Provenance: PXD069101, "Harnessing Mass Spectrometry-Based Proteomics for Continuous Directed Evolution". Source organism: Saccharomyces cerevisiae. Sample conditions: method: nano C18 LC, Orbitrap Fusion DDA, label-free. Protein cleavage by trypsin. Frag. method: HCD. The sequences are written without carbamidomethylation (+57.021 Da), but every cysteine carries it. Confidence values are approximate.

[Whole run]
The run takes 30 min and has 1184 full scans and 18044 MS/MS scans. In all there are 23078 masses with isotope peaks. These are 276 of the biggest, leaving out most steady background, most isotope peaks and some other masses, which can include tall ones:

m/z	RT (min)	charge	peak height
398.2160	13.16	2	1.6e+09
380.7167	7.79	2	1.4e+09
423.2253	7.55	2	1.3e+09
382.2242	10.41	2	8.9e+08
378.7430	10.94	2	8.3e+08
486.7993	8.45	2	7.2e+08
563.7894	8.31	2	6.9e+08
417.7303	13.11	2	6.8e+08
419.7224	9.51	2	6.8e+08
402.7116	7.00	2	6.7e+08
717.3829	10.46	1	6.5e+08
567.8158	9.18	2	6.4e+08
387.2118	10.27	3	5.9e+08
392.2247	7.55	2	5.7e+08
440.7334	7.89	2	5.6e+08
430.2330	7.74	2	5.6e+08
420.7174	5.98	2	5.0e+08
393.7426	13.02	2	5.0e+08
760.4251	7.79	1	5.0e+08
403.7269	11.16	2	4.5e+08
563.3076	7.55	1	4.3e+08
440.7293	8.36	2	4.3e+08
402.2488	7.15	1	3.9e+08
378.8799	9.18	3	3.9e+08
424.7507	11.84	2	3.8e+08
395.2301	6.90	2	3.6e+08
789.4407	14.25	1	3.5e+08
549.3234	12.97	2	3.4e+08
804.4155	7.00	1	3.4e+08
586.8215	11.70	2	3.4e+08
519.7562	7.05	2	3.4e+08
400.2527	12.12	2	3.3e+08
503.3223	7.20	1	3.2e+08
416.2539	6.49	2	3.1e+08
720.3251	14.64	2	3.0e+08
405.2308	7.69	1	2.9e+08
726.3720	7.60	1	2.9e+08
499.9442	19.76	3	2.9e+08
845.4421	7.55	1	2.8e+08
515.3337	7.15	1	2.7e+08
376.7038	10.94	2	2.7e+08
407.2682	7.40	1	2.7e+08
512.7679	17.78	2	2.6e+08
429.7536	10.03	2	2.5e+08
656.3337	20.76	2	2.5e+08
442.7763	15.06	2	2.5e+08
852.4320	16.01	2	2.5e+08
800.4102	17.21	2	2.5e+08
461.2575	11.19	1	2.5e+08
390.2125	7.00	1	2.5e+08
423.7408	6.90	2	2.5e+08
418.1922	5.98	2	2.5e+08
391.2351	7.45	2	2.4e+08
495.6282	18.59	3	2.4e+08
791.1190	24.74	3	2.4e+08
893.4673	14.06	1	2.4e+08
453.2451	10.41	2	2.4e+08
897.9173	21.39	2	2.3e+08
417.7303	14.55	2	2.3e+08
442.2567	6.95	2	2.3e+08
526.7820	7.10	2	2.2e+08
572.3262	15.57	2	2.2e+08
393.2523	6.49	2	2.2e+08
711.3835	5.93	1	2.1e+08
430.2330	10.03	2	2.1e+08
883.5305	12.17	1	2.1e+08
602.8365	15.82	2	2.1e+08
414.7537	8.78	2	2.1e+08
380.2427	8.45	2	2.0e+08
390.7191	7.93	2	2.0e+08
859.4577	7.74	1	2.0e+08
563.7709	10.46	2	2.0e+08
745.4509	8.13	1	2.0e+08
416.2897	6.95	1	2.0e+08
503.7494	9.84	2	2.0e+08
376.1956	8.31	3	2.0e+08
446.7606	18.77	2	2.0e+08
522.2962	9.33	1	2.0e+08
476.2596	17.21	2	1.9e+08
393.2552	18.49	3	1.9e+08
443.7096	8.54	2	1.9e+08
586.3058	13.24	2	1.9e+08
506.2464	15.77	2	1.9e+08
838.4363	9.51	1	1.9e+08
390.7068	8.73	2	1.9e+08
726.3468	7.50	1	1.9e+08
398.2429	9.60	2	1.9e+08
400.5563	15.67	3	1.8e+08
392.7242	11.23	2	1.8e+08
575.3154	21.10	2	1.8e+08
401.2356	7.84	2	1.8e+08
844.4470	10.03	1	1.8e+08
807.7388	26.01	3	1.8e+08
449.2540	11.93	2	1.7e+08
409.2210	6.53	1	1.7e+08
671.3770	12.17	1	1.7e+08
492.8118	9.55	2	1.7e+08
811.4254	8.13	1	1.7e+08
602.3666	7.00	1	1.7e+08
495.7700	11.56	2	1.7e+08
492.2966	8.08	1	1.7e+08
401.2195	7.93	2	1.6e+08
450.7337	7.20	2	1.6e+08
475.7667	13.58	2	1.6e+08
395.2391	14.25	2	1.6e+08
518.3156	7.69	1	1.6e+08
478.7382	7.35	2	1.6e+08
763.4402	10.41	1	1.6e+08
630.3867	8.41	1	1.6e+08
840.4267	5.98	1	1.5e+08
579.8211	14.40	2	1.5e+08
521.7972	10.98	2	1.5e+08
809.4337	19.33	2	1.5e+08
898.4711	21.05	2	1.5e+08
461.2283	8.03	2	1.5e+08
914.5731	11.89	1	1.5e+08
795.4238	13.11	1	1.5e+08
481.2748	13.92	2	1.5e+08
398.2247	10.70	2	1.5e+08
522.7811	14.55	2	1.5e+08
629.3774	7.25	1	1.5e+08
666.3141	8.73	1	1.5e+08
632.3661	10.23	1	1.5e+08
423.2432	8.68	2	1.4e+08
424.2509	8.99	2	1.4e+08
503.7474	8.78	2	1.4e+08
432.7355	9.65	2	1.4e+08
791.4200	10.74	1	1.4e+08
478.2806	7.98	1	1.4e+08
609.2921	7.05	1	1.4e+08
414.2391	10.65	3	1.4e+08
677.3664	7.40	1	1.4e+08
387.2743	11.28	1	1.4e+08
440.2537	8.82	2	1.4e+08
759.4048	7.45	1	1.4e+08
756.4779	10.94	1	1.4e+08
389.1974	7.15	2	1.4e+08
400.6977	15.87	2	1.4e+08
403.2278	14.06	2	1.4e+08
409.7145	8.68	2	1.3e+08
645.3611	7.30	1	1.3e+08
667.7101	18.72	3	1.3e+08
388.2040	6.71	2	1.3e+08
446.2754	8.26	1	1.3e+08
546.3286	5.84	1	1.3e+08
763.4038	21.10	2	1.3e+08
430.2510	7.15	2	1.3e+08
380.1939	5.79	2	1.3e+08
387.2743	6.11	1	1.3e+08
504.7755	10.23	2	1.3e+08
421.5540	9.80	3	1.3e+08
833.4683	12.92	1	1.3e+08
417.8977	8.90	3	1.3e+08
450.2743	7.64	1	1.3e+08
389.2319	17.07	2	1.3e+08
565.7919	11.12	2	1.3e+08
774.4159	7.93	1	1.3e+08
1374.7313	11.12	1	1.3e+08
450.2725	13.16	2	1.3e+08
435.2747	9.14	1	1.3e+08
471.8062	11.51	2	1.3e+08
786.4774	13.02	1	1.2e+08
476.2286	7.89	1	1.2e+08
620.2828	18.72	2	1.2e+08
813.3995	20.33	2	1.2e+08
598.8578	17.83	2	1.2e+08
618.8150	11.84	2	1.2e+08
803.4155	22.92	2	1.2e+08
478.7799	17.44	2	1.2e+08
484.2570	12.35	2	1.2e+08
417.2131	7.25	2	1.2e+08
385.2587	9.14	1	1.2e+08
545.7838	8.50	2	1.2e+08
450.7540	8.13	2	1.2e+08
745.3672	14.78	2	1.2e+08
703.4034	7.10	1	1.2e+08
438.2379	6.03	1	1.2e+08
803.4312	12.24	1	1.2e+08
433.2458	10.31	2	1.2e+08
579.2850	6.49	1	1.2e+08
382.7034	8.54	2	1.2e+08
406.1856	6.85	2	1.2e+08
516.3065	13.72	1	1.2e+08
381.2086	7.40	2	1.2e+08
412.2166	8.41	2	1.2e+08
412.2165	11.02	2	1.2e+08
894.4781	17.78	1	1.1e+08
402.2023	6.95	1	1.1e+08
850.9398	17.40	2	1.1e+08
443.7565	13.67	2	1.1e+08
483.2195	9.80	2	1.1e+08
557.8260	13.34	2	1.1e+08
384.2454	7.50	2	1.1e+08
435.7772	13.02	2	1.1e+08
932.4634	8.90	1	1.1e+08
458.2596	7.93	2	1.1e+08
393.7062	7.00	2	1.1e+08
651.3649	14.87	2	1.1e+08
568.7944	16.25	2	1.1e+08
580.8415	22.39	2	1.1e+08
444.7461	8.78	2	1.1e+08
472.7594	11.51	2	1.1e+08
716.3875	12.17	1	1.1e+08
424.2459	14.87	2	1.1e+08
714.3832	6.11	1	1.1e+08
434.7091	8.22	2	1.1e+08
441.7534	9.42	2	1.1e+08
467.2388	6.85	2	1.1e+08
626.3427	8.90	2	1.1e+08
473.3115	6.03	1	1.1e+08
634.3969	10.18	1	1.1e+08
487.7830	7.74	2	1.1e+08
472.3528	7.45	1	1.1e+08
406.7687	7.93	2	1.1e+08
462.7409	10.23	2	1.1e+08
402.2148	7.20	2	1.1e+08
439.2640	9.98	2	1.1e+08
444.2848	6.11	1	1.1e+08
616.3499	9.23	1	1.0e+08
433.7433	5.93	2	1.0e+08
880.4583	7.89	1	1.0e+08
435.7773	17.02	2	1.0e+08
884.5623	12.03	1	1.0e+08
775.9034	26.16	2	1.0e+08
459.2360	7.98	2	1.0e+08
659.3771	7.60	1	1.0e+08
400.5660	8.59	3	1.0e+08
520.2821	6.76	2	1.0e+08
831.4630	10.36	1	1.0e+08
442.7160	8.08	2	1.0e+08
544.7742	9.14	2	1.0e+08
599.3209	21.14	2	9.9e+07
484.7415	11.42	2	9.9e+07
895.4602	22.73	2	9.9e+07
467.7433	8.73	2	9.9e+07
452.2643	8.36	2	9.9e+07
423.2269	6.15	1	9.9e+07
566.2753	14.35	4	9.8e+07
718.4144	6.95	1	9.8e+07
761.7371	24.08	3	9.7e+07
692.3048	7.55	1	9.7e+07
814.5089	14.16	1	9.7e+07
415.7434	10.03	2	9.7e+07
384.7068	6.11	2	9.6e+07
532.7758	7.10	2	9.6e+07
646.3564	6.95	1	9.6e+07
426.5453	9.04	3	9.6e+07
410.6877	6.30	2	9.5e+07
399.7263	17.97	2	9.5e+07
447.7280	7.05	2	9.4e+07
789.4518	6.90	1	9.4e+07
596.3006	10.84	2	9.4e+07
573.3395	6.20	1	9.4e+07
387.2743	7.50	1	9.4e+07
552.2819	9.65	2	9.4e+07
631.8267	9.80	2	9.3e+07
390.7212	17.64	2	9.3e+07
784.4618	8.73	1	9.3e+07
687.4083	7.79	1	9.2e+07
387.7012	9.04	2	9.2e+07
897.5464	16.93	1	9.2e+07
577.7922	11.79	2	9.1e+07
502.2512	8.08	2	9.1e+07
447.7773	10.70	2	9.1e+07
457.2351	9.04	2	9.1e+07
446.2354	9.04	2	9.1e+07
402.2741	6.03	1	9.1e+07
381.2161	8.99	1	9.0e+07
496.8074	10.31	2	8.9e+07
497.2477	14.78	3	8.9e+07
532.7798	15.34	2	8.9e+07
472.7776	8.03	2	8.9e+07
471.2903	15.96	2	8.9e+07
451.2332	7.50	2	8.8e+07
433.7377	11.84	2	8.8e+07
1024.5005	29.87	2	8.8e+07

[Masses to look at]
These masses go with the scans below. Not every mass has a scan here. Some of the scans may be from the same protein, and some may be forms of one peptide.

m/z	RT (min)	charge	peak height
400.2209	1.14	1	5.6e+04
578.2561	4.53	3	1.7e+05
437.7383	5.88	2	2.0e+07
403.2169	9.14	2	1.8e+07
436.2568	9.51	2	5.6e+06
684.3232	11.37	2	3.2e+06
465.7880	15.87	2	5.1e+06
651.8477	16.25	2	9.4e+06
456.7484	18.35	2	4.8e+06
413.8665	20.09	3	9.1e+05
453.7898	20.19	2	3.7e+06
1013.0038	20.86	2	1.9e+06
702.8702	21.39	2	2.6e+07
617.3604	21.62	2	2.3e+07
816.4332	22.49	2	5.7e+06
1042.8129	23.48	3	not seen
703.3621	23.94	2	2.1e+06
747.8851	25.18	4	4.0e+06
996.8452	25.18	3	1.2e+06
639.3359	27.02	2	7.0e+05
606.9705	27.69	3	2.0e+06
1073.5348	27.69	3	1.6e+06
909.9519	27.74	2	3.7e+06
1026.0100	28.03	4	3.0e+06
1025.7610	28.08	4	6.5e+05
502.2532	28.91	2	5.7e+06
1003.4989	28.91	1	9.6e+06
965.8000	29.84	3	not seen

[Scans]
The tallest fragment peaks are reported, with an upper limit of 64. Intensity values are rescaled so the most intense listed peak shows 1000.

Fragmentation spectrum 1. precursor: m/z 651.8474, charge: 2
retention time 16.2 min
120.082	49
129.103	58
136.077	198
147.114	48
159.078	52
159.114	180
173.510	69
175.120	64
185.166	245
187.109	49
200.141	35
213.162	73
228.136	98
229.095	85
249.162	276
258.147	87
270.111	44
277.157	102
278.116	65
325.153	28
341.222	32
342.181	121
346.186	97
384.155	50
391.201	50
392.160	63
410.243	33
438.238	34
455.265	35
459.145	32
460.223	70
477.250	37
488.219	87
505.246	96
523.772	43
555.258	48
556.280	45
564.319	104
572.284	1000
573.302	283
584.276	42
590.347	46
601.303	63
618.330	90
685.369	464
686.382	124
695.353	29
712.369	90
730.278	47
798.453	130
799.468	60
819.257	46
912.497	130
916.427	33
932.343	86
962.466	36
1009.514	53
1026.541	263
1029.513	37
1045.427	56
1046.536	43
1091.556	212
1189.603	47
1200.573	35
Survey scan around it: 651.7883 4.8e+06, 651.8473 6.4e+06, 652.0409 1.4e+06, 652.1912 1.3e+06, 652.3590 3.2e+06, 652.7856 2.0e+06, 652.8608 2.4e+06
Sequence: IYNNLLPEGNR
Confidence in the match: near certain, 99%
Source protein: Methylenetetrahydrofolate dehydrogenase [NAD(+)] (MTD1, Q02046)
Fragment ions:
175.120: y1
346.186: y3
572.284: y5
685.369: y6
798.453: y7
912.497: y8
1026.541: y9
1189.603: y10
277.157: b2
391.201: b3
505.246: b4
618.330: b5
555.258: y5-17
1009.514: y9-17
488.219: b4-17
601.303: b5-17
249.162: a2
477.250: a4
200.141: internal NL-28
228.136: internal NL
229.095: internal NN
278.116: internal YN
341.222: internal NLL
342.181: internal NNL
392.160: internal YNN
455.265: internal NNLL
136.077: imm(Y)

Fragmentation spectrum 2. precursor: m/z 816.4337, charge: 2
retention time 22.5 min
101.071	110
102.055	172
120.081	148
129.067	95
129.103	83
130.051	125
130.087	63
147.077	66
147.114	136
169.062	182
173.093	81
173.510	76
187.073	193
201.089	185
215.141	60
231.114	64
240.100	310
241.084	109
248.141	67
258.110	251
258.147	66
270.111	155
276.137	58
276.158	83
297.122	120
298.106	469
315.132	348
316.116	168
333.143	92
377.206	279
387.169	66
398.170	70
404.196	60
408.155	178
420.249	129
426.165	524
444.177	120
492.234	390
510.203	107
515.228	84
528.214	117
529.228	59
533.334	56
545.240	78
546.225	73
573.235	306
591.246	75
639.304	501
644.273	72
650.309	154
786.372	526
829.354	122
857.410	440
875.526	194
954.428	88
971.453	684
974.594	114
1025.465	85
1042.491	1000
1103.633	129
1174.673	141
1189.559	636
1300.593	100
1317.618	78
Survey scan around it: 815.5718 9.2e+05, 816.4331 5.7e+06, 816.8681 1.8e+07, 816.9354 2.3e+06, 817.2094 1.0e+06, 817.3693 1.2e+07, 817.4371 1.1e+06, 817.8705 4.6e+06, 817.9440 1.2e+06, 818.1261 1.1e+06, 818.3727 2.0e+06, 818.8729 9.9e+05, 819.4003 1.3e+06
Sequence: AEEQAEVTQLISSVK
Confidence in the match: very likely, 90%
Source protein: Sulfite reductase [NADPH] subunit beta (MET5, P47169)
Fragment ions:
147.114: y1
420.249: y4
533.334: y5
875.526: y8
974.594: y9
1103.633: y10
1174.673: y11
201.089: b2
529.228: b5
129.103: y1-18
130.087: y1-17
173.093: a2
101.071: imm(Q)
102.055: imm(E)

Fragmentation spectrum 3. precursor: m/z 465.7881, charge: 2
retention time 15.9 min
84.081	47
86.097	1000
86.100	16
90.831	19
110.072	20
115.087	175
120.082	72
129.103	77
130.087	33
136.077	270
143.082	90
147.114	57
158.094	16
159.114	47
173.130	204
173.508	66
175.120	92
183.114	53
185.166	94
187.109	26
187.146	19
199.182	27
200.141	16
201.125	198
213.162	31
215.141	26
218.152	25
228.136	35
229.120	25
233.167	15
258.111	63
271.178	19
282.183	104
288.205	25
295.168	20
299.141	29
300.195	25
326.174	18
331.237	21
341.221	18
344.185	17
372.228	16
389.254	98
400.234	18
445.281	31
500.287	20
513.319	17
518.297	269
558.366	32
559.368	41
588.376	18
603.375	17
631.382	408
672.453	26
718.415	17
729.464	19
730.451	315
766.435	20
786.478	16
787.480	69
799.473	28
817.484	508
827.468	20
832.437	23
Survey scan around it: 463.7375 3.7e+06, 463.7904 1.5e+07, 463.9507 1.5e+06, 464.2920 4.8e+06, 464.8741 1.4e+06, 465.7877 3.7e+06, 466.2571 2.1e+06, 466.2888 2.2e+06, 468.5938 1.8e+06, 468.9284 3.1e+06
Sequence: ISVIETIR
Confidence in the match: near certain, 99%
Source protein: 26S proteasome regulatory subunit RPN5 (RPN5, Q12250)
Fragment ions:
175.120: y1
288.205: y2
389.254: y3
518.297: y4
631.382: y5
730.451: y6
817.484: y7
201.125: b2
300.195: b3
158.094: y1-17
271.178: y2-17
372.228: y3-17
500.287: y4-18
799.473: y7-18
183.114: b2-18
282.183: b3-18
173.130: a2
159.114: internal SV-28
185.166: internal VI-28
187.109: internal SV
187.146: internal TI-28
213.162: internal VI
215.141: internal TI
326.174: internal IET-18
344.185: internal IET
86.097: imm(L/I)

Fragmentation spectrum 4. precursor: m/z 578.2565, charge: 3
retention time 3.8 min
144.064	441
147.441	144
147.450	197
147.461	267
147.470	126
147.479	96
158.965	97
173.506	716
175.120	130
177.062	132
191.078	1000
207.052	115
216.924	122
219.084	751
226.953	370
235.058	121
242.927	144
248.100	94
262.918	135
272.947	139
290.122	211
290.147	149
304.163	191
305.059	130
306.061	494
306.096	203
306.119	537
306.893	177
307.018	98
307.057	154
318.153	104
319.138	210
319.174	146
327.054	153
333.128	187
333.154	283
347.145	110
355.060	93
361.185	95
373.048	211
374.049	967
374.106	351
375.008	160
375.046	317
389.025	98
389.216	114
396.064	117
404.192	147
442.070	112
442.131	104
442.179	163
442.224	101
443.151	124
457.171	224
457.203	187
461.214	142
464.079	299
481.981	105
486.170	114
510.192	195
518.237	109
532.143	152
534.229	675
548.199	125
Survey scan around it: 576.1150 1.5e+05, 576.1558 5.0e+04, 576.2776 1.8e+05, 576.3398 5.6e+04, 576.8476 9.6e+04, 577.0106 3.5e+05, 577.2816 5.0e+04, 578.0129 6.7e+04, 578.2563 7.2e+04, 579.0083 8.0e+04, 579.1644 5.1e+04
Sequence: not identified

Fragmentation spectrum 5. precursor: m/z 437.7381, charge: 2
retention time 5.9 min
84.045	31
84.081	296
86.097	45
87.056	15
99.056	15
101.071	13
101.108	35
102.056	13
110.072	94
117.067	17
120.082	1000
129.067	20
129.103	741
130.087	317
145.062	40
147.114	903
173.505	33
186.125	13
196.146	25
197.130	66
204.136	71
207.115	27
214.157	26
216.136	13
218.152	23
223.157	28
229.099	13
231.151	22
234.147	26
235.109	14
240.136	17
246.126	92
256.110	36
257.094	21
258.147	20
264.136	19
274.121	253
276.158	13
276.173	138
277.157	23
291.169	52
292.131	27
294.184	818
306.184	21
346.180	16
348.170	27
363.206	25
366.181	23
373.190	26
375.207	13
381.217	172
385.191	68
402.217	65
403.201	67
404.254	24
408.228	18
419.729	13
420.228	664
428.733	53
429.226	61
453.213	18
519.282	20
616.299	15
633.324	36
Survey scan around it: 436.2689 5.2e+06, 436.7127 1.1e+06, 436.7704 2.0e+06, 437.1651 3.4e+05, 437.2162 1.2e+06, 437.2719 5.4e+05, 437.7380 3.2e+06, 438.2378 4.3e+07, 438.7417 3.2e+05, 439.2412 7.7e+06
Sequence: QLNDKEK
Confidence in the match: near certain, 99%
Source protein: Homocysteine/cysteine synthase (MET17, P06106)
Fragment ions:
147.114: y1
276.158: y2
404.254: y3
519.282: y4
633.324: y5
129.103: y1-18
130.087: y1-17
258.147: y2-18
616.299: y5-17
453.213: b4-18
101.071: a1
214.157: a2
428.733: prec-18^2
429.226: prec-17^2
84.045: imm(E-18)
84.081: imm(K-17)
86.097: imm(L/I)
87.056: imm(N)
101.108: imm(K)
102.056: imm(E)

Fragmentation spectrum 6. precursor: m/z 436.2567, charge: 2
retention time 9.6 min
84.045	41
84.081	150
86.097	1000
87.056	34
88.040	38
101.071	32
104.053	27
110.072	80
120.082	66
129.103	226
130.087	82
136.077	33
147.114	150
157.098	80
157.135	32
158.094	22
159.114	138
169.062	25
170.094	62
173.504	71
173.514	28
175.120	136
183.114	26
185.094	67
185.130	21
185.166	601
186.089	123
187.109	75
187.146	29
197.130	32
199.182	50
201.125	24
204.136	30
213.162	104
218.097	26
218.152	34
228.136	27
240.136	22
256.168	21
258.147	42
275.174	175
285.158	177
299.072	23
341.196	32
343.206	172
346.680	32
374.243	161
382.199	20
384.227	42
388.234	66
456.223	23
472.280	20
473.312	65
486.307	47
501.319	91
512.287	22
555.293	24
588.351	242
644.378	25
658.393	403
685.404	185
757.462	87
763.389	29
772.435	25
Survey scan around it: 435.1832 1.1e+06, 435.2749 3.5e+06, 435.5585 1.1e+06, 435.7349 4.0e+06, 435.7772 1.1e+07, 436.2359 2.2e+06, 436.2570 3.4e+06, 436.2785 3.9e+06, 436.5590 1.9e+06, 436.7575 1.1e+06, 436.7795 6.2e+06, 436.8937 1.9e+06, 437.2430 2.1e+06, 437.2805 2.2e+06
Sequence: VSPSLVNR
Confidence in the match: near certain, 99%
Source protein: rRNA processing protein RCL1 (RCL1, Q08096)
Fragment ions:
175.120: y1
388.234: y3
501.319: y4
588.351: y5
685.404: y6
343.206: y6^2
772.435: y7
187.109: b2
158.094: y1-17
159.114: a2
256.168: a3
86.097: imm(L/I)
87.056: imm(N)

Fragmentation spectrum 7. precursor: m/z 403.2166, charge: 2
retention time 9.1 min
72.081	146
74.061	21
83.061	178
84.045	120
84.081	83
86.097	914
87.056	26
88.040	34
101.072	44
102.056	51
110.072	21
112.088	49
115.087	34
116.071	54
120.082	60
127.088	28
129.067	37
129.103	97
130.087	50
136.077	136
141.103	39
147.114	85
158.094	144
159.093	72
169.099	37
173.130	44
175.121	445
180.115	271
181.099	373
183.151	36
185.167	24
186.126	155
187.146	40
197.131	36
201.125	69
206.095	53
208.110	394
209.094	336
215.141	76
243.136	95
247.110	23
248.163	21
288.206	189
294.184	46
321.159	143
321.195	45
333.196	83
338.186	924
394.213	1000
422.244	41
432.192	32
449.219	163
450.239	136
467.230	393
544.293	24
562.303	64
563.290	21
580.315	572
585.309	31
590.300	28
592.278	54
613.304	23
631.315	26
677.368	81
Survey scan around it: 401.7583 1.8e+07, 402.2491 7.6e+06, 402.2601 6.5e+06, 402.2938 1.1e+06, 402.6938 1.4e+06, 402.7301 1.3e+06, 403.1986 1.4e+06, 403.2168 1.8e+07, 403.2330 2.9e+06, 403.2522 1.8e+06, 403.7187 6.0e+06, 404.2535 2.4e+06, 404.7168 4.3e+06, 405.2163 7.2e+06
Sequence: IDPYAAR
Confidence in the match: toss-up, 40%
Source protein: Mitochondrial intermembrane space cysteine motif-containing protein MIX23 (MIX23, P38162), if the peptide is right
Fragment ions:
175.121: y1
631.315: b6
158.094: y1-17
613.304: b6-18
201.125: a2
394.213: prec-18^2
86.097: imm(L/I)
88.040: imm(D)
112.088: imm(R-17)
136.077: imm(Y)

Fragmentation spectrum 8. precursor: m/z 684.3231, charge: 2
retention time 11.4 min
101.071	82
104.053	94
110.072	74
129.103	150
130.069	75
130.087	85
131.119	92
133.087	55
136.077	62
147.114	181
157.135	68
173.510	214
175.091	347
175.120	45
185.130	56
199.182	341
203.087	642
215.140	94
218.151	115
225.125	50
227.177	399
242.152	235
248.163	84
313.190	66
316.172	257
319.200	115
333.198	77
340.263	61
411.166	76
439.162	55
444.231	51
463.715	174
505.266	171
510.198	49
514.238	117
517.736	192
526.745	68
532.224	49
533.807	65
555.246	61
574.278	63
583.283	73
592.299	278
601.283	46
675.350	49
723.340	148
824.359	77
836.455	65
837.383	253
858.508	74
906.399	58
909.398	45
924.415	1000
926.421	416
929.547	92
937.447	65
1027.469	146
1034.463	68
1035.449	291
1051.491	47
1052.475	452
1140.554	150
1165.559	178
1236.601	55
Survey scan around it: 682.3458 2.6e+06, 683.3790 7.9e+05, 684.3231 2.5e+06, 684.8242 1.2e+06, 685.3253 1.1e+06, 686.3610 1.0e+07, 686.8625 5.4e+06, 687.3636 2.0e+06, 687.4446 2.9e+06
Sequence: MALQSNMSGEATK
Confidence in the match: near certain, 99%
Source protein: Adenosylmethionine-8-amino-7-oxononanoate aminotransferase (BIO3, P50277)
Fragment ions:
147.114: y1
248.163: y2
319.200: y3
505.266: y5
592.299: y6
723.340: y7
837.383: y8
924.415: y9
1052.475: y10
526.745: y10^2
1165.559: y11
583.283: y11^2
1236.601: y12
203.087: b2
316.172: b3
444.231: b4
129.103: y1-18
130.087: y1-17
906.399: y9-18
1034.463: y10-18
1035.449: y10-17
517.736: y10-18^2
514.238: b5-17
175.091: a2
157.135: internal AL-28
185.130: internal AL
242.152: internal LQ
313.190: internal ALQ
101.071: imm(Q)
104.053: imm(M)

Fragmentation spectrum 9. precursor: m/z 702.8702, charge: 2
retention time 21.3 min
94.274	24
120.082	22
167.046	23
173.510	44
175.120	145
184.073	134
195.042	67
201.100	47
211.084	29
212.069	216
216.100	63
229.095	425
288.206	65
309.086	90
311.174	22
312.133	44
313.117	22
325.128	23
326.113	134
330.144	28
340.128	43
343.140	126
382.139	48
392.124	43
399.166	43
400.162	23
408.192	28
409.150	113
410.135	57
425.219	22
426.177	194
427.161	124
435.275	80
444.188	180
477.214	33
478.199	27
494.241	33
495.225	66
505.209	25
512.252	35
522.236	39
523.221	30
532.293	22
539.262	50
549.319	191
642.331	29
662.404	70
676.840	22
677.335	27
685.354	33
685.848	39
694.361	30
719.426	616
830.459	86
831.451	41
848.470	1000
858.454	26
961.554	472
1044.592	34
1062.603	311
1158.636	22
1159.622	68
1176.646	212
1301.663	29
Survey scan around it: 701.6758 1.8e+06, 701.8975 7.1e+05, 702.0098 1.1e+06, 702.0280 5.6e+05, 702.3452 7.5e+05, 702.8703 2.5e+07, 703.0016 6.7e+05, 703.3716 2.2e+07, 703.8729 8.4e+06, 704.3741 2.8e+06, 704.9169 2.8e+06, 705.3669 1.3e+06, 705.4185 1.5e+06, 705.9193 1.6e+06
Sequence: NNNTIEGLNFIR
Confidence in the match: near certain, 99%
Source protein: Protein HRI1 (HRI1, Q05905)
Fragment ions:
175.120: y1
288.206: y2
435.275: y3
549.319: y4
662.404: y5
719.426: y6
848.470: y7
961.554: y8
1062.603: y9
1176.646: y10
229.095: b2
343.140: b3
444.188: b4
532.293: y4-17
830.459: y7-18
831.451: y7-17
1044.592: y9-18
1158.636: y10-18
1159.622: y10-17
211.084: b2-18
212.069: b2-17
325.128: b3-18
326.113: b3-17
426.177: b4-18
427.161: b4-17
539.262: b5-18
201.100: a2
694.361: prec-17^2
216.100: internal NT
312.133: internal NNT-18
330.144: internal NNT
120.082: imm(F)

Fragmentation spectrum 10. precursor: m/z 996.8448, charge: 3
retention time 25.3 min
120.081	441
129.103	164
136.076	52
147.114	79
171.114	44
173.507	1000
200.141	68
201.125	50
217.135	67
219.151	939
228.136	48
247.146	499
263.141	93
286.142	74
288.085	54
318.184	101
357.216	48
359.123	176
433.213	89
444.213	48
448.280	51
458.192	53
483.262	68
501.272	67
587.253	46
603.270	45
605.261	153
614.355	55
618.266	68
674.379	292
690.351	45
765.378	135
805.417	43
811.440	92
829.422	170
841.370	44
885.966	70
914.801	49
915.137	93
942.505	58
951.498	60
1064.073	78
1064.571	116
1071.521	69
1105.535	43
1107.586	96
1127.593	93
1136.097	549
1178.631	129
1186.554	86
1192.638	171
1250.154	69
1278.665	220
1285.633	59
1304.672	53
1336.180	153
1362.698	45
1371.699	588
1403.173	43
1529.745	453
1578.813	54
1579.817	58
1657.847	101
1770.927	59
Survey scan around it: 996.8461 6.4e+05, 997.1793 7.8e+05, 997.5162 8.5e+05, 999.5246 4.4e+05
Sequence: FVADGDIGSGSVIIKPFVDMEHPETSIK
Confidence in the match: near certain, 99%
Source protein: Proliferating cell nuclear antigen (POL30, P15873)
Fragment ions:
147.114: y1
448.280: y4
674.379: y6
811.440: y7
1071.521: y9
1186.554: y10
1529.745: y13
765.378: y13^2
1657.847: y14
829.422: y14^2
1770.927: y15
885.966: y15^2
942.505: y16^2
1064.073: y19^2
1107.586: y20^2
1136.097: y21^2
1192.638: y22^2
1250.154: y23^2
1278.665: y24^2
1336.180: y25^2
1371.699: y26^2
914.801: y26^3
247.146: b2
318.184: b3
433.213: b4
605.261: b6
1105.535: b12
129.103: y1-18
1127.593: y21-17^2
1362.698: y26-18^2
587.253: b6-18
219.151: a2
171.114: internal VA
201.125: internal SI
286.142: internal VAD
288.085: internal DGD
357.216: internal GSVI
359.123: internal ADGD
120.081: imm(F)
915.137: y26^3 13C
1064.571: y19^2 13C

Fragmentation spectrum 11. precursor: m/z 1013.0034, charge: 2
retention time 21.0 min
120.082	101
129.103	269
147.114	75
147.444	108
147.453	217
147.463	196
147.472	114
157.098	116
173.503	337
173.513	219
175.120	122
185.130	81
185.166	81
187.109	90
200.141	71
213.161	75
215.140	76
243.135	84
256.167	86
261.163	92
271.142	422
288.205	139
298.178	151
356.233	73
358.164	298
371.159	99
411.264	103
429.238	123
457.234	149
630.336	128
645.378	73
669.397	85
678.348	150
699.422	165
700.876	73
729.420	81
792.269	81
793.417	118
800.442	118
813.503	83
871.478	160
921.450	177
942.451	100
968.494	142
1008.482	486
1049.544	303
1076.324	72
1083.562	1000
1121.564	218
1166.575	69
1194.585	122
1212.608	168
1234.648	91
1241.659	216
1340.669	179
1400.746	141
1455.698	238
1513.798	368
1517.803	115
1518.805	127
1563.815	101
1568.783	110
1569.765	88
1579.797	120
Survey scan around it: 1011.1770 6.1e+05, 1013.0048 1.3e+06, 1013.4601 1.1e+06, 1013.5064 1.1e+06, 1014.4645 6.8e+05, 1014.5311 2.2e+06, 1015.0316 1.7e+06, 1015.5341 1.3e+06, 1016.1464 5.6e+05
Sequence: LEDVLDQEPDAGLGNGGLGR
Confidence in the match: near certain, 99%
Source protein: Glycogen phosphorylase (GPH1, P06738)
Fragment ions:
175.120: y1
630.336: y7
800.442: y9
871.478: y10
1083.562: y12
1212.608: y13
1340.669: y14
1455.698: y15
1568.783: y16
243.135: b2
358.164: b3
457.234: b4
942.451: b8
968.494: y11-18
1194.585: y13-18
215.140: a2
429.238: a4

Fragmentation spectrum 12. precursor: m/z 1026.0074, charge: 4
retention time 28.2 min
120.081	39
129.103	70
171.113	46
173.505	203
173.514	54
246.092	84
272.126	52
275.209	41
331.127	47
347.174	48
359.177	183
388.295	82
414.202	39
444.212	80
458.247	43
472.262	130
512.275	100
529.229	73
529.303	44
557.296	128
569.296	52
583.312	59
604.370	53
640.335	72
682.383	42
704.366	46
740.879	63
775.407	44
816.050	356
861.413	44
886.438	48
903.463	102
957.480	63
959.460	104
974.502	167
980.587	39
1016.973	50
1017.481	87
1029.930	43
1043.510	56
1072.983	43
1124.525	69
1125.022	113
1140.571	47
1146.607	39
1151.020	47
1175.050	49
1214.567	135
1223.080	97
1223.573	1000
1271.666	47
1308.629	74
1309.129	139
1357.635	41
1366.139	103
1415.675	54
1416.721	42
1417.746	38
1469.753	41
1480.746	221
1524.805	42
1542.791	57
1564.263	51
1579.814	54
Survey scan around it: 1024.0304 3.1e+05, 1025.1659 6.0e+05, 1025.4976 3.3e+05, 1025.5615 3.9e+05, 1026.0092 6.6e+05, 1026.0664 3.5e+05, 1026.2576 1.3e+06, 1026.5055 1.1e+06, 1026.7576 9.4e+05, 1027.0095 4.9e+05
Sequence: LSENIFAQAPSIVDGLPTSQN[+0.9840]GFEDHWNAEEVTDLKK
Confidence in the match: near certain, 98%
Source protein: Adenosylmethionine-8-amino-7-oxononanoate aminotransferase (BIO3, P50277)
Fragment ions:
275.209: y2
388.295: y3
604.370: y5
1146.607: y10
1469.753: y12
959.460: y16^2
1016.973: y17^2
1124.525: y19^2
1175.050: y20^2
1223.573: y21^2
816.050: y21^3
1308.629: y23^2
1366.139: y24^2
1415.675: y25^2
1564.263: y28^2
444.212: b4
557.296: b5
704.366: b6
775.407: b7
903.463: b8
974.502: b9
1271.666: b12
1542.791: b15
129.103: y1-18
472.262: y8-18^2
1214.567: y21-18^2
1357.635: y24-17^2
886.438: b8-17
957.480: b9-17
1140.571: b11-18
529.303: a5
171.113: internal GL
272.126: internal VDG
331.127: internal SEN
347.174: internal FAQ
414.202: internal PTSQ
512.275: internal PSIVD
529.229: internal PTSQN[+0.9840]
569.296: internal PSIVDG
120.081: imm(F)
1017.481: y17^2 13C
1125.022: y19^2 13C
1309.129: y23^2 13C

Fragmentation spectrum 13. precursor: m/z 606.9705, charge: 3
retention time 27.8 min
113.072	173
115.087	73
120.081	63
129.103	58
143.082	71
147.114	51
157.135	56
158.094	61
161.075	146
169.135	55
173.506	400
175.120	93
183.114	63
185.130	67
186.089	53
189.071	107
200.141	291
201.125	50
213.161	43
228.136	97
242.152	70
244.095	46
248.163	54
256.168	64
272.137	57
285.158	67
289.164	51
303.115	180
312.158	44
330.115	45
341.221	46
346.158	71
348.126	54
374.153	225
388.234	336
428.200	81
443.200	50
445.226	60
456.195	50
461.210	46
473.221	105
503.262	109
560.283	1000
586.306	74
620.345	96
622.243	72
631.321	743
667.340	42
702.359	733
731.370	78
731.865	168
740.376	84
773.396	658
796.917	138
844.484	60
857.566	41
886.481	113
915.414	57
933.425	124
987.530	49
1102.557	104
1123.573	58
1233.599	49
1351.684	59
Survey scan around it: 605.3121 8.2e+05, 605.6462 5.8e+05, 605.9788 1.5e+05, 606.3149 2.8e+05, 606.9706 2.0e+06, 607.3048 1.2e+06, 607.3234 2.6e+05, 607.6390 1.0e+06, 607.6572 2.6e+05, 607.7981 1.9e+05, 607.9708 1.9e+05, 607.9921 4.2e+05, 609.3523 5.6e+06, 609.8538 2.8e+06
Sequence: GMNAVLMDTLAAAGDVNR
Confidence in the match: near certain, 99%
Source protein: Sulfite reductase [NADPH] subunit beta (MET5, P47169)
Fragment ions:
175.120: y1
289.164: y2
388.234: y3
503.262: y4
560.283: y5
631.321: y6
702.359: y7
773.396: y8
886.481: y9
987.530: y10
1102.557: y11
1233.599: y12
189.071: b2
303.115: b3
374.153: b4
473.221: b5
586.306: b6
933.425: b9
158.094: y1-17
272.137: y2-17
456.195: b5-17
915.414: b9-18
161.075: a2
346.158: a4
445.226: a5
115.087: internal AA-28
143.082: internal AA
157.135: internal LA-28
185.130: internal LA
186.089: internal NA
213.161: internal VL
244.095: internal AGD
256.168: internal LAA
285.158: internal NAV
330.115: internal MDT-18
348.126: internal MDT
461.210: internal LMDT

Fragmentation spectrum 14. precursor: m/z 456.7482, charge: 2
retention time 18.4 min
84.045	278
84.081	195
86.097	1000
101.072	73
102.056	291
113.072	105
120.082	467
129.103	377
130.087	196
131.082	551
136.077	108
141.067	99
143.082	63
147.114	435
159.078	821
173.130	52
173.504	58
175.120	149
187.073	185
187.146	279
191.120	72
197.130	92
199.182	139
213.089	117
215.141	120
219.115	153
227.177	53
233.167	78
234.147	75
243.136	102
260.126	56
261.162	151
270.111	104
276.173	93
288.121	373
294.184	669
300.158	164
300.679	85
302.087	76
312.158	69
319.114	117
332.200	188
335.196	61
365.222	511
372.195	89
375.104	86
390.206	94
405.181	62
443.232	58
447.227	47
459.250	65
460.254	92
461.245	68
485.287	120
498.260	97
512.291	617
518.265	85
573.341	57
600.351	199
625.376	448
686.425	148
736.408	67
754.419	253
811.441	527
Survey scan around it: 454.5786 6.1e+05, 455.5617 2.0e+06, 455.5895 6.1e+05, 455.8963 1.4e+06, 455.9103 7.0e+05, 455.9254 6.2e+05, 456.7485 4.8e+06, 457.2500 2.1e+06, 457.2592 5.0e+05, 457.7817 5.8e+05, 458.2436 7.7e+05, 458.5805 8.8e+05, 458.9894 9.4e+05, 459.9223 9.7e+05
Sequence: TGEIFAFK
Confidence in the match: near certain, 99%
Source protein: Adenosylmethionine-8-amino-7-oxononanoate aminotransferase (BIO3, P50277)
Fragment ions:
147.114: y1
294.184: y2
365.222: y3
512.291: y4
625.376: y5
754.419: y6
811.441: y7
159.078: b2
288.121: b3
129.103: y1-18
130.087: y1-17
276.173: y2-18
736.408: y6-18
141.067: b2-18
270.111: b3-18
131.082: a2
260.126: a3
187.073: internal GE
191.120: internal FA-28
215.141: internal EI-28
219.115: internal FA
233.167: internal IF-28
243.136: internal EI
261.162: internal IF
300.158: internal GEI
332.200: internal IFA
372.195: internal EIF-18
390.206: internal EIF
447.227: internal GEIF
461.245: internal EIFA
84.045: imm(E-18)
84.081: imm(K-17)
86.097: imm(L/I)
102.056: imm(E)
120.082: imm(F)

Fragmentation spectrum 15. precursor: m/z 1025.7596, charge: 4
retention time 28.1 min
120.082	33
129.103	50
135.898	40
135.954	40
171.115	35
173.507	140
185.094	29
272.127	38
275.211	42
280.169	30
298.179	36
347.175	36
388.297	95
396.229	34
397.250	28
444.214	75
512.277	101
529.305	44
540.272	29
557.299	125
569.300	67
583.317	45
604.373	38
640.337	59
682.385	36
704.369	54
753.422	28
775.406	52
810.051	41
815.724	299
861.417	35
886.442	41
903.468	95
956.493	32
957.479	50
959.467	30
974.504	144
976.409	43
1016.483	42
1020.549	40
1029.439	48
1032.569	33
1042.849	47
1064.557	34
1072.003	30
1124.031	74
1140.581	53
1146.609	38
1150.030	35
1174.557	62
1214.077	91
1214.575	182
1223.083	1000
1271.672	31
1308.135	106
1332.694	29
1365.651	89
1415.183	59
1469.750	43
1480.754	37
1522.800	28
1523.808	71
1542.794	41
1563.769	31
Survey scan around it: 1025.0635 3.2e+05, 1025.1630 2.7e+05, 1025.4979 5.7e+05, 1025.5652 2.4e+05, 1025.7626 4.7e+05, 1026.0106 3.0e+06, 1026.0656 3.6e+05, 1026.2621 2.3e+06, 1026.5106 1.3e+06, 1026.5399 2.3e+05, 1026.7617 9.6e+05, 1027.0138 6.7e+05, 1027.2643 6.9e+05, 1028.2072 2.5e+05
Against scan 12, this peptide measures about 0.99 Da lighter. The peaks in common include scan 12's b12, b15, y2, y3, y5, y10, y12 and y16^2. Shifted by that mass, divided by the ion's charge: that scan's y17^2 to 1016.483, y19^2 to 1124.031, y20^2 to 1174.557, y21^2 to 1223.083, y21^3 to 815.724.
Sequence: LSENIFAQAPSIVDGLPTSQNGFEDHWNAEEVTDLKK
Confidence in the match: near certain, 99%
Source protein: Adenosylmethionine-8-amino-7-oxononanoate aminotransferase (BIO3, P50277)
Fragment ions:
275.211: y2
388.297: y3
604.373: y5
1032.569: y9
1146.609: y10
1332.694: y11
1469.750: y12
959.467: y16^2
1016.483: y17^2
1124.031: y19^2
1174.557: y20^2
1223.083: y21^2
815.724: y21^3
1308.135: y23^2
1365.651: y24^2
1415.183: y25^2
1563.769: y28^2
1042.849: y28^3
444.214: b4
557.299: b5
704.369: b6
775.406: b7
903.468: b8
974.504: b9
1271.672: b12
1542.794: b15
129.103: y1-18
1072.003: y18-17^2
1214.077: y21-18^2
1214.575: y21-17^2
540.272: b5-17
886.442: b8-17
956.493: b9-18
957.479: b9-17
1140.581: b11-18
529.305: a5
171.115: internal GL
185.094: internal PS
272.127: internal VDG
280.169: internal PSI-18
298.179: internal PSI
347.175: internal FAQ
397.250: internal PSIV
512.277: internal PSIVD
569.300: internal PSIVDG
120.082: imm(F)

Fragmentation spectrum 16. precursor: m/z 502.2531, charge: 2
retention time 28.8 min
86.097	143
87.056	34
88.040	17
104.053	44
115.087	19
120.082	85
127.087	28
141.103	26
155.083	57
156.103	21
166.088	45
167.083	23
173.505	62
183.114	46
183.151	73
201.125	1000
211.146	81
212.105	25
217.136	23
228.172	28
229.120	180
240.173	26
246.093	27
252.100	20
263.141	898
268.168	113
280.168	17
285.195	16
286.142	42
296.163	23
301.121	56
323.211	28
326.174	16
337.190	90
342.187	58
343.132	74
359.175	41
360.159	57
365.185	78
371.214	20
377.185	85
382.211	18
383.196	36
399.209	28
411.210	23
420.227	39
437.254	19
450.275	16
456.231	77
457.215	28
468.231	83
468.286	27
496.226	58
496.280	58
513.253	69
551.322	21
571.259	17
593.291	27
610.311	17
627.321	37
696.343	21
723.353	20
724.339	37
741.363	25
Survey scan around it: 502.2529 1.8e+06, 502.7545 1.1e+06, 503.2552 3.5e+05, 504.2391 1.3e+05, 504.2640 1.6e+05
Sequence: DLGPLMNPF
Confidence in the match: near certain, 99%
Source protein: Homocysteine/cysteine synthase (MET17, P06106)
Fragment ions:
166.088: y1
263.141: y2
377.185: y3
229.120: b2
286.142: b3
383.196: b4
496.280: b5
627.321: b6
741.363: b7
359.175: y3-18
360.159: y3-17
365.185: b4-18
723.353: b7-18
724.339: b7-17
88.040: a1
201.125: a2
468.286: a5
127.087: internal GP-28
155.083: internal GP
183.151: internal PL-28
211.146: internal PL
212.105: internal NP
246.093: internal MN
268.168: internal LGP
342.187: internal PLM
399.209: internal GPLM
456.231: internal PLMN
86.097: imm(L/I)
87.056: imm(N)
104.053: imm(M)
120.082: imm(F)

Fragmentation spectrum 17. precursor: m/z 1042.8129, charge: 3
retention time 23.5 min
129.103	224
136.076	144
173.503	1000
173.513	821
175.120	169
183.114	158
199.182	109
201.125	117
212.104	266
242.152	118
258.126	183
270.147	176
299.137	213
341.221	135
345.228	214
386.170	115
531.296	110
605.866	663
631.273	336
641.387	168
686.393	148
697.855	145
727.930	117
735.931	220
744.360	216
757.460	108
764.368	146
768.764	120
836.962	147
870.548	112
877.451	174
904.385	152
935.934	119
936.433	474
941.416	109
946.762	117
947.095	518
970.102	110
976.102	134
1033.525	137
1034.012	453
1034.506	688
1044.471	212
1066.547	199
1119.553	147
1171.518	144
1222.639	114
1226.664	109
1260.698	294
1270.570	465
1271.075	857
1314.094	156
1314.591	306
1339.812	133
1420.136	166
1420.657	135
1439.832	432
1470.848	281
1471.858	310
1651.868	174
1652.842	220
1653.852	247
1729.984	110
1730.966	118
Sequence: ISSPNSPTGGCFMHGPTFMGNALACSVAEK picked at isotope +1
Confidence in the match: toss-up, 60%
Source protein: Adenosylmethionine-8-amino-7-oxononanoate aminotransferase (BIO3, P50277), if the peptide is right
Fragment ions:
764.368: y7
877.451: y8
1119.553: y11
1171.518: y22^2
1270.570: y24^2
1314.094: y25^2
946.762: y27^3
201.125: b2
129.103: y1-18
183.114: b2-18
270.147: b3-18
947.095: y27^3 13C
1271.075: y24^2 13C
1314.591: y25^2 13C

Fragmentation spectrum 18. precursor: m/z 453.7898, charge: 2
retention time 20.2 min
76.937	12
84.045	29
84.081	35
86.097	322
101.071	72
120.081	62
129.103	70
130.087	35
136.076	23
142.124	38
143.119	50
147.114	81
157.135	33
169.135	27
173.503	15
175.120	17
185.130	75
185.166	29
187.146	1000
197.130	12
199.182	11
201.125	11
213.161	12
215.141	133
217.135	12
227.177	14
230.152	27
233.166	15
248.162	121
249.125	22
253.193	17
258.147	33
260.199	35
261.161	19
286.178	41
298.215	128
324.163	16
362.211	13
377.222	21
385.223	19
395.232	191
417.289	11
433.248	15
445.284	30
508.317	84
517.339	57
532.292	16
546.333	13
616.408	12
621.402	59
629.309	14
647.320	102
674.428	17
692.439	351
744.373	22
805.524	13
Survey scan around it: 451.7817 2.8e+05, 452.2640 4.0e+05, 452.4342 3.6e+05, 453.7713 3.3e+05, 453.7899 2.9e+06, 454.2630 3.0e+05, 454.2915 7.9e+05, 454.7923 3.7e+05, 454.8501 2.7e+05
Sequence: TIALIFTK
Confidence in the match: near certain, 99%
Source protein: Ornithine carbamoyltransferase (ARG3, P05150)
Fragment ions:
147.114: y1
248.162: y2
395.232: y3
508.317: y4
621.402: y5
692.439: y6
805.524: y7
215.141: b2
286.178: b3
129.103: y1-18
130.087: y1-17
230.152: y2-18
377.222: y3-18
674.428: y6-18
197.130: b2-18
187.146: a2
157.135: internal IA-28
185.130: internal IA
199.182: internal LI-28
227.177: internal LI
233.166: internal IF-28
249.125: internal FT
261.161: internal IF
298.215: internal IAL
362.211: internal IFT
445.284: internal ALIF
84.081: imm(K-17)
86.097: imm(L/I)
120.081: imm(F)

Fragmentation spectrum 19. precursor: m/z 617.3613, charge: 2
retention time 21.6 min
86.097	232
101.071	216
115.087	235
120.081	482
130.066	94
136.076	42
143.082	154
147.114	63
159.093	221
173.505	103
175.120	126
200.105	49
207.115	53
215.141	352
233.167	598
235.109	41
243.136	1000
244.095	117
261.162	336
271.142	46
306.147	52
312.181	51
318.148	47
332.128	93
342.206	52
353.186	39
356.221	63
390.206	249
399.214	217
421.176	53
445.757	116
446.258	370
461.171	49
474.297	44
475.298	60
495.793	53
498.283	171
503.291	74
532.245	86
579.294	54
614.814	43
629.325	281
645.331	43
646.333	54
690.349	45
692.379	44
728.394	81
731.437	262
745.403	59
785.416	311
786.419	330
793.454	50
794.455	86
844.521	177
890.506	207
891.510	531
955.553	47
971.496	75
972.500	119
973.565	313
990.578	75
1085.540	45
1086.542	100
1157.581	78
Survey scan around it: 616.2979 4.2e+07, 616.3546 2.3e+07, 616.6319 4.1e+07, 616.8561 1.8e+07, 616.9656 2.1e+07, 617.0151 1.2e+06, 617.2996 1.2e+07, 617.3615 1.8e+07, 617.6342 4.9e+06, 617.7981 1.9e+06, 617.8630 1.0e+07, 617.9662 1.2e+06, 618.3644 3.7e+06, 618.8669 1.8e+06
Sequence: FLEILPSSVTK
Confidence in the match: very likely, 90%
Source protein: Sulfite reductase [NADPH] subunit beta (MET5, P47169)
Fragment ions:
147.114: y1
731.437: y7
844.521: y8
973.565: y9
261.162: b2
390.206: b3
503.291: b4
955.553: y9-18
233.167: a2
475.298: a4
356.221: internal LEI
86.097: imm(L/I)
120.081: imm(F)

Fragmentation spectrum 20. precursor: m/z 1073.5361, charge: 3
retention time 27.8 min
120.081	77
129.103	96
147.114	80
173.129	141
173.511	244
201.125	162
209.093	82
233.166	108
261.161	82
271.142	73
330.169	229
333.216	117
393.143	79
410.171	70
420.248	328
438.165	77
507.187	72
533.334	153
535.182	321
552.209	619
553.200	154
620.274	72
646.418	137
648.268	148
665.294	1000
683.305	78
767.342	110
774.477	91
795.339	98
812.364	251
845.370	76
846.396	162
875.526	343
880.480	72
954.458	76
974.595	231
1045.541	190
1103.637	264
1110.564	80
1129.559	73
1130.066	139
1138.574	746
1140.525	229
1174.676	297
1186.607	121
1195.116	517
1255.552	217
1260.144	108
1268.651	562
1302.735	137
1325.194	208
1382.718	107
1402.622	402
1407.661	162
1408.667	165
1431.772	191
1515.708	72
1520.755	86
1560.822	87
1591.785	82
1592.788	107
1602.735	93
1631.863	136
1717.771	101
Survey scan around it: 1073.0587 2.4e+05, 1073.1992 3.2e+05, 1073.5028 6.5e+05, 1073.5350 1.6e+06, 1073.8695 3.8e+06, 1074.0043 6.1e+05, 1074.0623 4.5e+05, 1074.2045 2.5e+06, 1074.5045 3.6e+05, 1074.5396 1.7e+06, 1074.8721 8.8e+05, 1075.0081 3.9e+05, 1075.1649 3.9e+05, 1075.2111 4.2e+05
Against scan 2, the neutral mass is about 1586.73 Da heavier. Shared peaks include scan 2's y1, y4, y5, y8, y9, y10 and y11.
Sequence: EPDNNLFLGESNEKAEEQAEVTQLISSVK
Confidence in the match: near certain, 99%
Source protein: Sulfite reductase [NADPH] subunit beta (MET5, P47169)
Fragment ions:
147.114: y1
333.216: y3
420.248: y4
533.334: y5
646.418: y6
774.477: y7
875.526: y8
974.595: y9
1103.637: y10
1174.676: y11
1302.735: y12
1431.772: y13
1560.822: y14
1631.863: y15
880.480: y16^2
1045.541: y19^2
1138.574: y21^2
1195.116: y22^2
1268.651: y23^2
1325.194: y24^2
683.305: b6
129.103: y1-18
1129.559: y21-18^2
1130.066: y21-17^2
1186.607: y22-17^2
1260.144: y23-17^2
209.093: b2-18
438.165: b4-18
552.209: b5-18
665.294: b6-18
812.364: b7-18
173.129: internal VT-28
201.125: internal VT
233.166: internal LF-28
261.161: internal LF
330.169: internal EVT
120.081: imm(F)

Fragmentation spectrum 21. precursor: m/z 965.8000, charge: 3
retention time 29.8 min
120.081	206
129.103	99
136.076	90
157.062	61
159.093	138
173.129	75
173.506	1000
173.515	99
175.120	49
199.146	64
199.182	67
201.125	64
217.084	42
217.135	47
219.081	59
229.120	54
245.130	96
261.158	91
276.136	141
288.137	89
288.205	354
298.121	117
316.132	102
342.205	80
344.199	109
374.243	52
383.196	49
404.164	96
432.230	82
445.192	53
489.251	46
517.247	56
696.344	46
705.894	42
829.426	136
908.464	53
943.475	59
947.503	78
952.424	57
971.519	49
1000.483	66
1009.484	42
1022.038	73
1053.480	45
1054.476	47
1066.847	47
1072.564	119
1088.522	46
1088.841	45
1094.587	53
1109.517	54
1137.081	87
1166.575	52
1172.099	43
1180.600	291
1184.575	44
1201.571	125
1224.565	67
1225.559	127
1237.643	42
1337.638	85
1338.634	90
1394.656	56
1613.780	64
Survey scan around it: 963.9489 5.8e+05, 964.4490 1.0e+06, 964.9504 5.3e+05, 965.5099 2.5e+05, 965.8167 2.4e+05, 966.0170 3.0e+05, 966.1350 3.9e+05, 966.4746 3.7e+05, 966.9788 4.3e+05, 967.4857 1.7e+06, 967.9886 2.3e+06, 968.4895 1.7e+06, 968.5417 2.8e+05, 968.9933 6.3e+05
Sequence: IIDGYQVETPDYWLNSGNPWEIER picked at isotope +1
Confidence in the match: very likely, 90%
Source protein: Glycogen phosphorylase (GPH1, P06738)
Fragment ions:
175.120: y1
829.426: y6
943.475: y7
1000.483: y8
1201.571: y10
1053.480: y17^2
342.205: b3
1394.656: b12
199.182: a2
136.076: imm(Y)
159.093: imm(W)

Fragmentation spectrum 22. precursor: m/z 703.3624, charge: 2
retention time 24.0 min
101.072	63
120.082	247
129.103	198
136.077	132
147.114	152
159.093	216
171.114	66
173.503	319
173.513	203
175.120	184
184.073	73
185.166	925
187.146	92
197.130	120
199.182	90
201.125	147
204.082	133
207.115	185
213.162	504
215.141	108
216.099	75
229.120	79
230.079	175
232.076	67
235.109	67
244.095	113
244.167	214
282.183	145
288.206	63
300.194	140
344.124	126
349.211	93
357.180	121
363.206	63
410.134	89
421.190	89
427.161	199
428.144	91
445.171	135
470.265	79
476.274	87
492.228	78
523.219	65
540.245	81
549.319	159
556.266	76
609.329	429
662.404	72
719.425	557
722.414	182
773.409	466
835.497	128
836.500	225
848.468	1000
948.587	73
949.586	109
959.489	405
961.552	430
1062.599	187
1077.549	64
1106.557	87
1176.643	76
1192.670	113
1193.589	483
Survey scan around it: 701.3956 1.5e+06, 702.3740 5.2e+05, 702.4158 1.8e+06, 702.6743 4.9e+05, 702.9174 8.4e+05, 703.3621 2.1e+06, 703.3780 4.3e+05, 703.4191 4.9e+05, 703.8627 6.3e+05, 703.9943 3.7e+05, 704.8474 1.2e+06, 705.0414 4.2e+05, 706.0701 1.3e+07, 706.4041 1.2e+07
Against scan 9, the neutral mass is about 0.98 Da heavier. Shared peaks include scan 9's y2, y4, y5, y6, y7, y8, y9 and y10. Shifted by that mass: scan 9's b2 to 230.079, b3 to 344.124, b4 to 445.171.
Sequence: NN[+0.9840]NTIEGLNFIR
Confidence in the match: toss-up, 60%
Runners-up: N[+0.9840]NNTIEGLNFIR [toss-up, 40%]
The fragments leave the site open.
Source protein: Protein HRI1 (HRI1, Q05905)
Fragment ions under the best match:
175.120: y1
288.206: y2
549.319: y4
662.404: y5
719.425: y6
848.468: y7
961.552: y8
1062.599: y9
1176.643: y10
230.079: b2
344.124: b3
445.171: b4
427.161: b4-18
428.144: b4-17
540.245: b5-18
120.082: imm(F)

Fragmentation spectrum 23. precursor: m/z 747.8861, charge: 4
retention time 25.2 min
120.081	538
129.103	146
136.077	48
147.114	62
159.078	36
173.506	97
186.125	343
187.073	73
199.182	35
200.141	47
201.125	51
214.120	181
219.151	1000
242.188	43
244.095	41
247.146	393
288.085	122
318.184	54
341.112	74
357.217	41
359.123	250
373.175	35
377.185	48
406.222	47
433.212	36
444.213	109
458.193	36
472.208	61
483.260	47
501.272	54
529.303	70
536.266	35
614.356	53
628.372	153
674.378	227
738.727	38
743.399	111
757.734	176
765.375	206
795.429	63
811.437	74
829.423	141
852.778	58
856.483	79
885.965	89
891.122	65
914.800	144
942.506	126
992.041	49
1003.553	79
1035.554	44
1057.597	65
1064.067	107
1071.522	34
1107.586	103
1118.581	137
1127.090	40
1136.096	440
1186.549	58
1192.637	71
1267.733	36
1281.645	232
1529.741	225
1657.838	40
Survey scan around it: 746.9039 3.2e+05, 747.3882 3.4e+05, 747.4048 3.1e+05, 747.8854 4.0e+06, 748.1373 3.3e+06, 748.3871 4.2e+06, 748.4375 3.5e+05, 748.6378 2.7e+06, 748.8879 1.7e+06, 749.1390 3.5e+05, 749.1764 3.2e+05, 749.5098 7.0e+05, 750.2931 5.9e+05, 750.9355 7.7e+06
Same neutral mass as scan 10, in a different charge state and at about the same time. The peaks in common include that scan's y14^2, y15^2, y16^2, y19^2, y20^2, y21^2, y22^2 and y26^3.
Sequence: FVADGDIGSGSVIIKPFVDMEHPETSIK
Confidence in the match: near certain, 99%
Source protein: Proliferating cell nuclear antigen (POL30, P15873)
Fragment ions:
147.114: y1
674.378: y6
811.437: y7
406.222: y7^2
1071.522: y9
536.266: y9^2
1186.549: y10
1529.741: y13
765.375: y13^2
1657.838: y14
829.423: y14^2
885.965: y15^2
942.506: y16^2
992.041: y17^2
1035.554: y18^2
1064.067: y19^2
1107.586: y20^2
738.727: y20^3
1136.096: y21^2
757.734: y21^3
1192.637: y22^2
795.429: y22^3
852.778: y24^3
891.122: y25^3
914.800: y26^3
247.146: b2
318.184: b3
433.212: b4
129.103: y1-18
242.188: y2-18
1127.090: y21-18^2
219.151: a2
159.078: internal AD-28
187.073: internal AD
201.125: internal SI
244.095: internal ADG
288.085: internal DGD
357.217: internal GSVI
359.123: internal ADGD
373.175: internal DIGS
120.081: imm(F)

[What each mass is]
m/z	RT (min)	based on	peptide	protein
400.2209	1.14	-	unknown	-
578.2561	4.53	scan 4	unknown	-
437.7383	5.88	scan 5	QLNDKEK	MET17
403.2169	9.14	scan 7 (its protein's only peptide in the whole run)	IDPYAAR (only a guess)	MIX23, if the peptide is right (rests on one peptide)
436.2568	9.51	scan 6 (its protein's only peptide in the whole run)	VSPSLVNR	RCL1 (rests on one peptide)
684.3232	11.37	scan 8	MALQSNMSGEATK	BIO3
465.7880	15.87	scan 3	ISVIETIR	RPN5
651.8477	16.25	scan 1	IYNNLLPEGNR	MTD1
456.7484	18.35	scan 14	TGEIFAFK	BIO3
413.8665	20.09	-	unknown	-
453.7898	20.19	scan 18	TIALIFTK	ARG3
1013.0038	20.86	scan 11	LEDVLDQEPDAGLGNGGLGR	GPH1
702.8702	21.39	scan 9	NNNTIEGLNFIR	HRI1
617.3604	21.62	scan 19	FLEILPSSVTK	MET5
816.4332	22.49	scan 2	AEEQAEVTQLISSVK	MET5
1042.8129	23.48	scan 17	ISSPNSPTGGCFMHGPTFMGNALACSVAEK picked at isotope +1 (uncertain)	BIO3, if the peptide is right
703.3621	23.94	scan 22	NN[+0.9840]NTIEGLNFIR (site uncertain)	HRI1
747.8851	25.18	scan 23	FVADGDIGSGSVIIKPFVDMEHPETSIK	POL30
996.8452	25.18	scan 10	FVADGDIGSGSVIIKPFVDMEHPETSIK	POL30
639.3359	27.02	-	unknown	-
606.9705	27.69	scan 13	GMNAVLMDTLAAAGDVNR	MET5
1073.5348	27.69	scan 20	EPDNNLFLGESNEKAEEQAEVTQLISSVK	MET5
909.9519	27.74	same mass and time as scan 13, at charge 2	GMNAVLMDTLAAAGDVNR	MET5
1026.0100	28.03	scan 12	LSENIFAQAPSIVDGLPTSQN[+0.9840]GFEDHWNAEEVTDLKK	BIO3
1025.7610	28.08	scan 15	LSENIFAQAPSIVDGLPTSQNGFEDHWNAEEVTDLKK	BIO3
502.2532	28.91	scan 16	DLGPLMNPF	MET17
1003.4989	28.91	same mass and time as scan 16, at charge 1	DLGPLMNPF	MET17
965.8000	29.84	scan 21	IIDGYQVETPDYWLNSGNPWEIER picked at isotope +1	GPH1

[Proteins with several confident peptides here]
- Scans 2, 13, 19 and 20: 4 peptides of Sulfite reductase [NADPH] subunit beta (MET5, P47169). These scans cover residues 239-249, 313-341 and 967-984 of its 1442 residues.
- Scans 5 and 16: 2 peptides of Homocysteine/cysteine synthase (MET17, P06106). These scans cover residues 272-280 and 399-405 of its 444 residues.
- Scans 8, 12, 14 and 15: 3 peptides of Adenosylmethionine-8-amino-7-oxononanoate aminotransferase (BIO3, P50277). These scans cover residues 136-148, 185-221 and 279-286 of its 480 residues. Scan 17 may belong here too.
- Scans 11 and 21: 2 peptides of Glycogen phosphorylase (GPH1, P06738). These scans cover residues 172-191 and 223-246 of its 902 residues.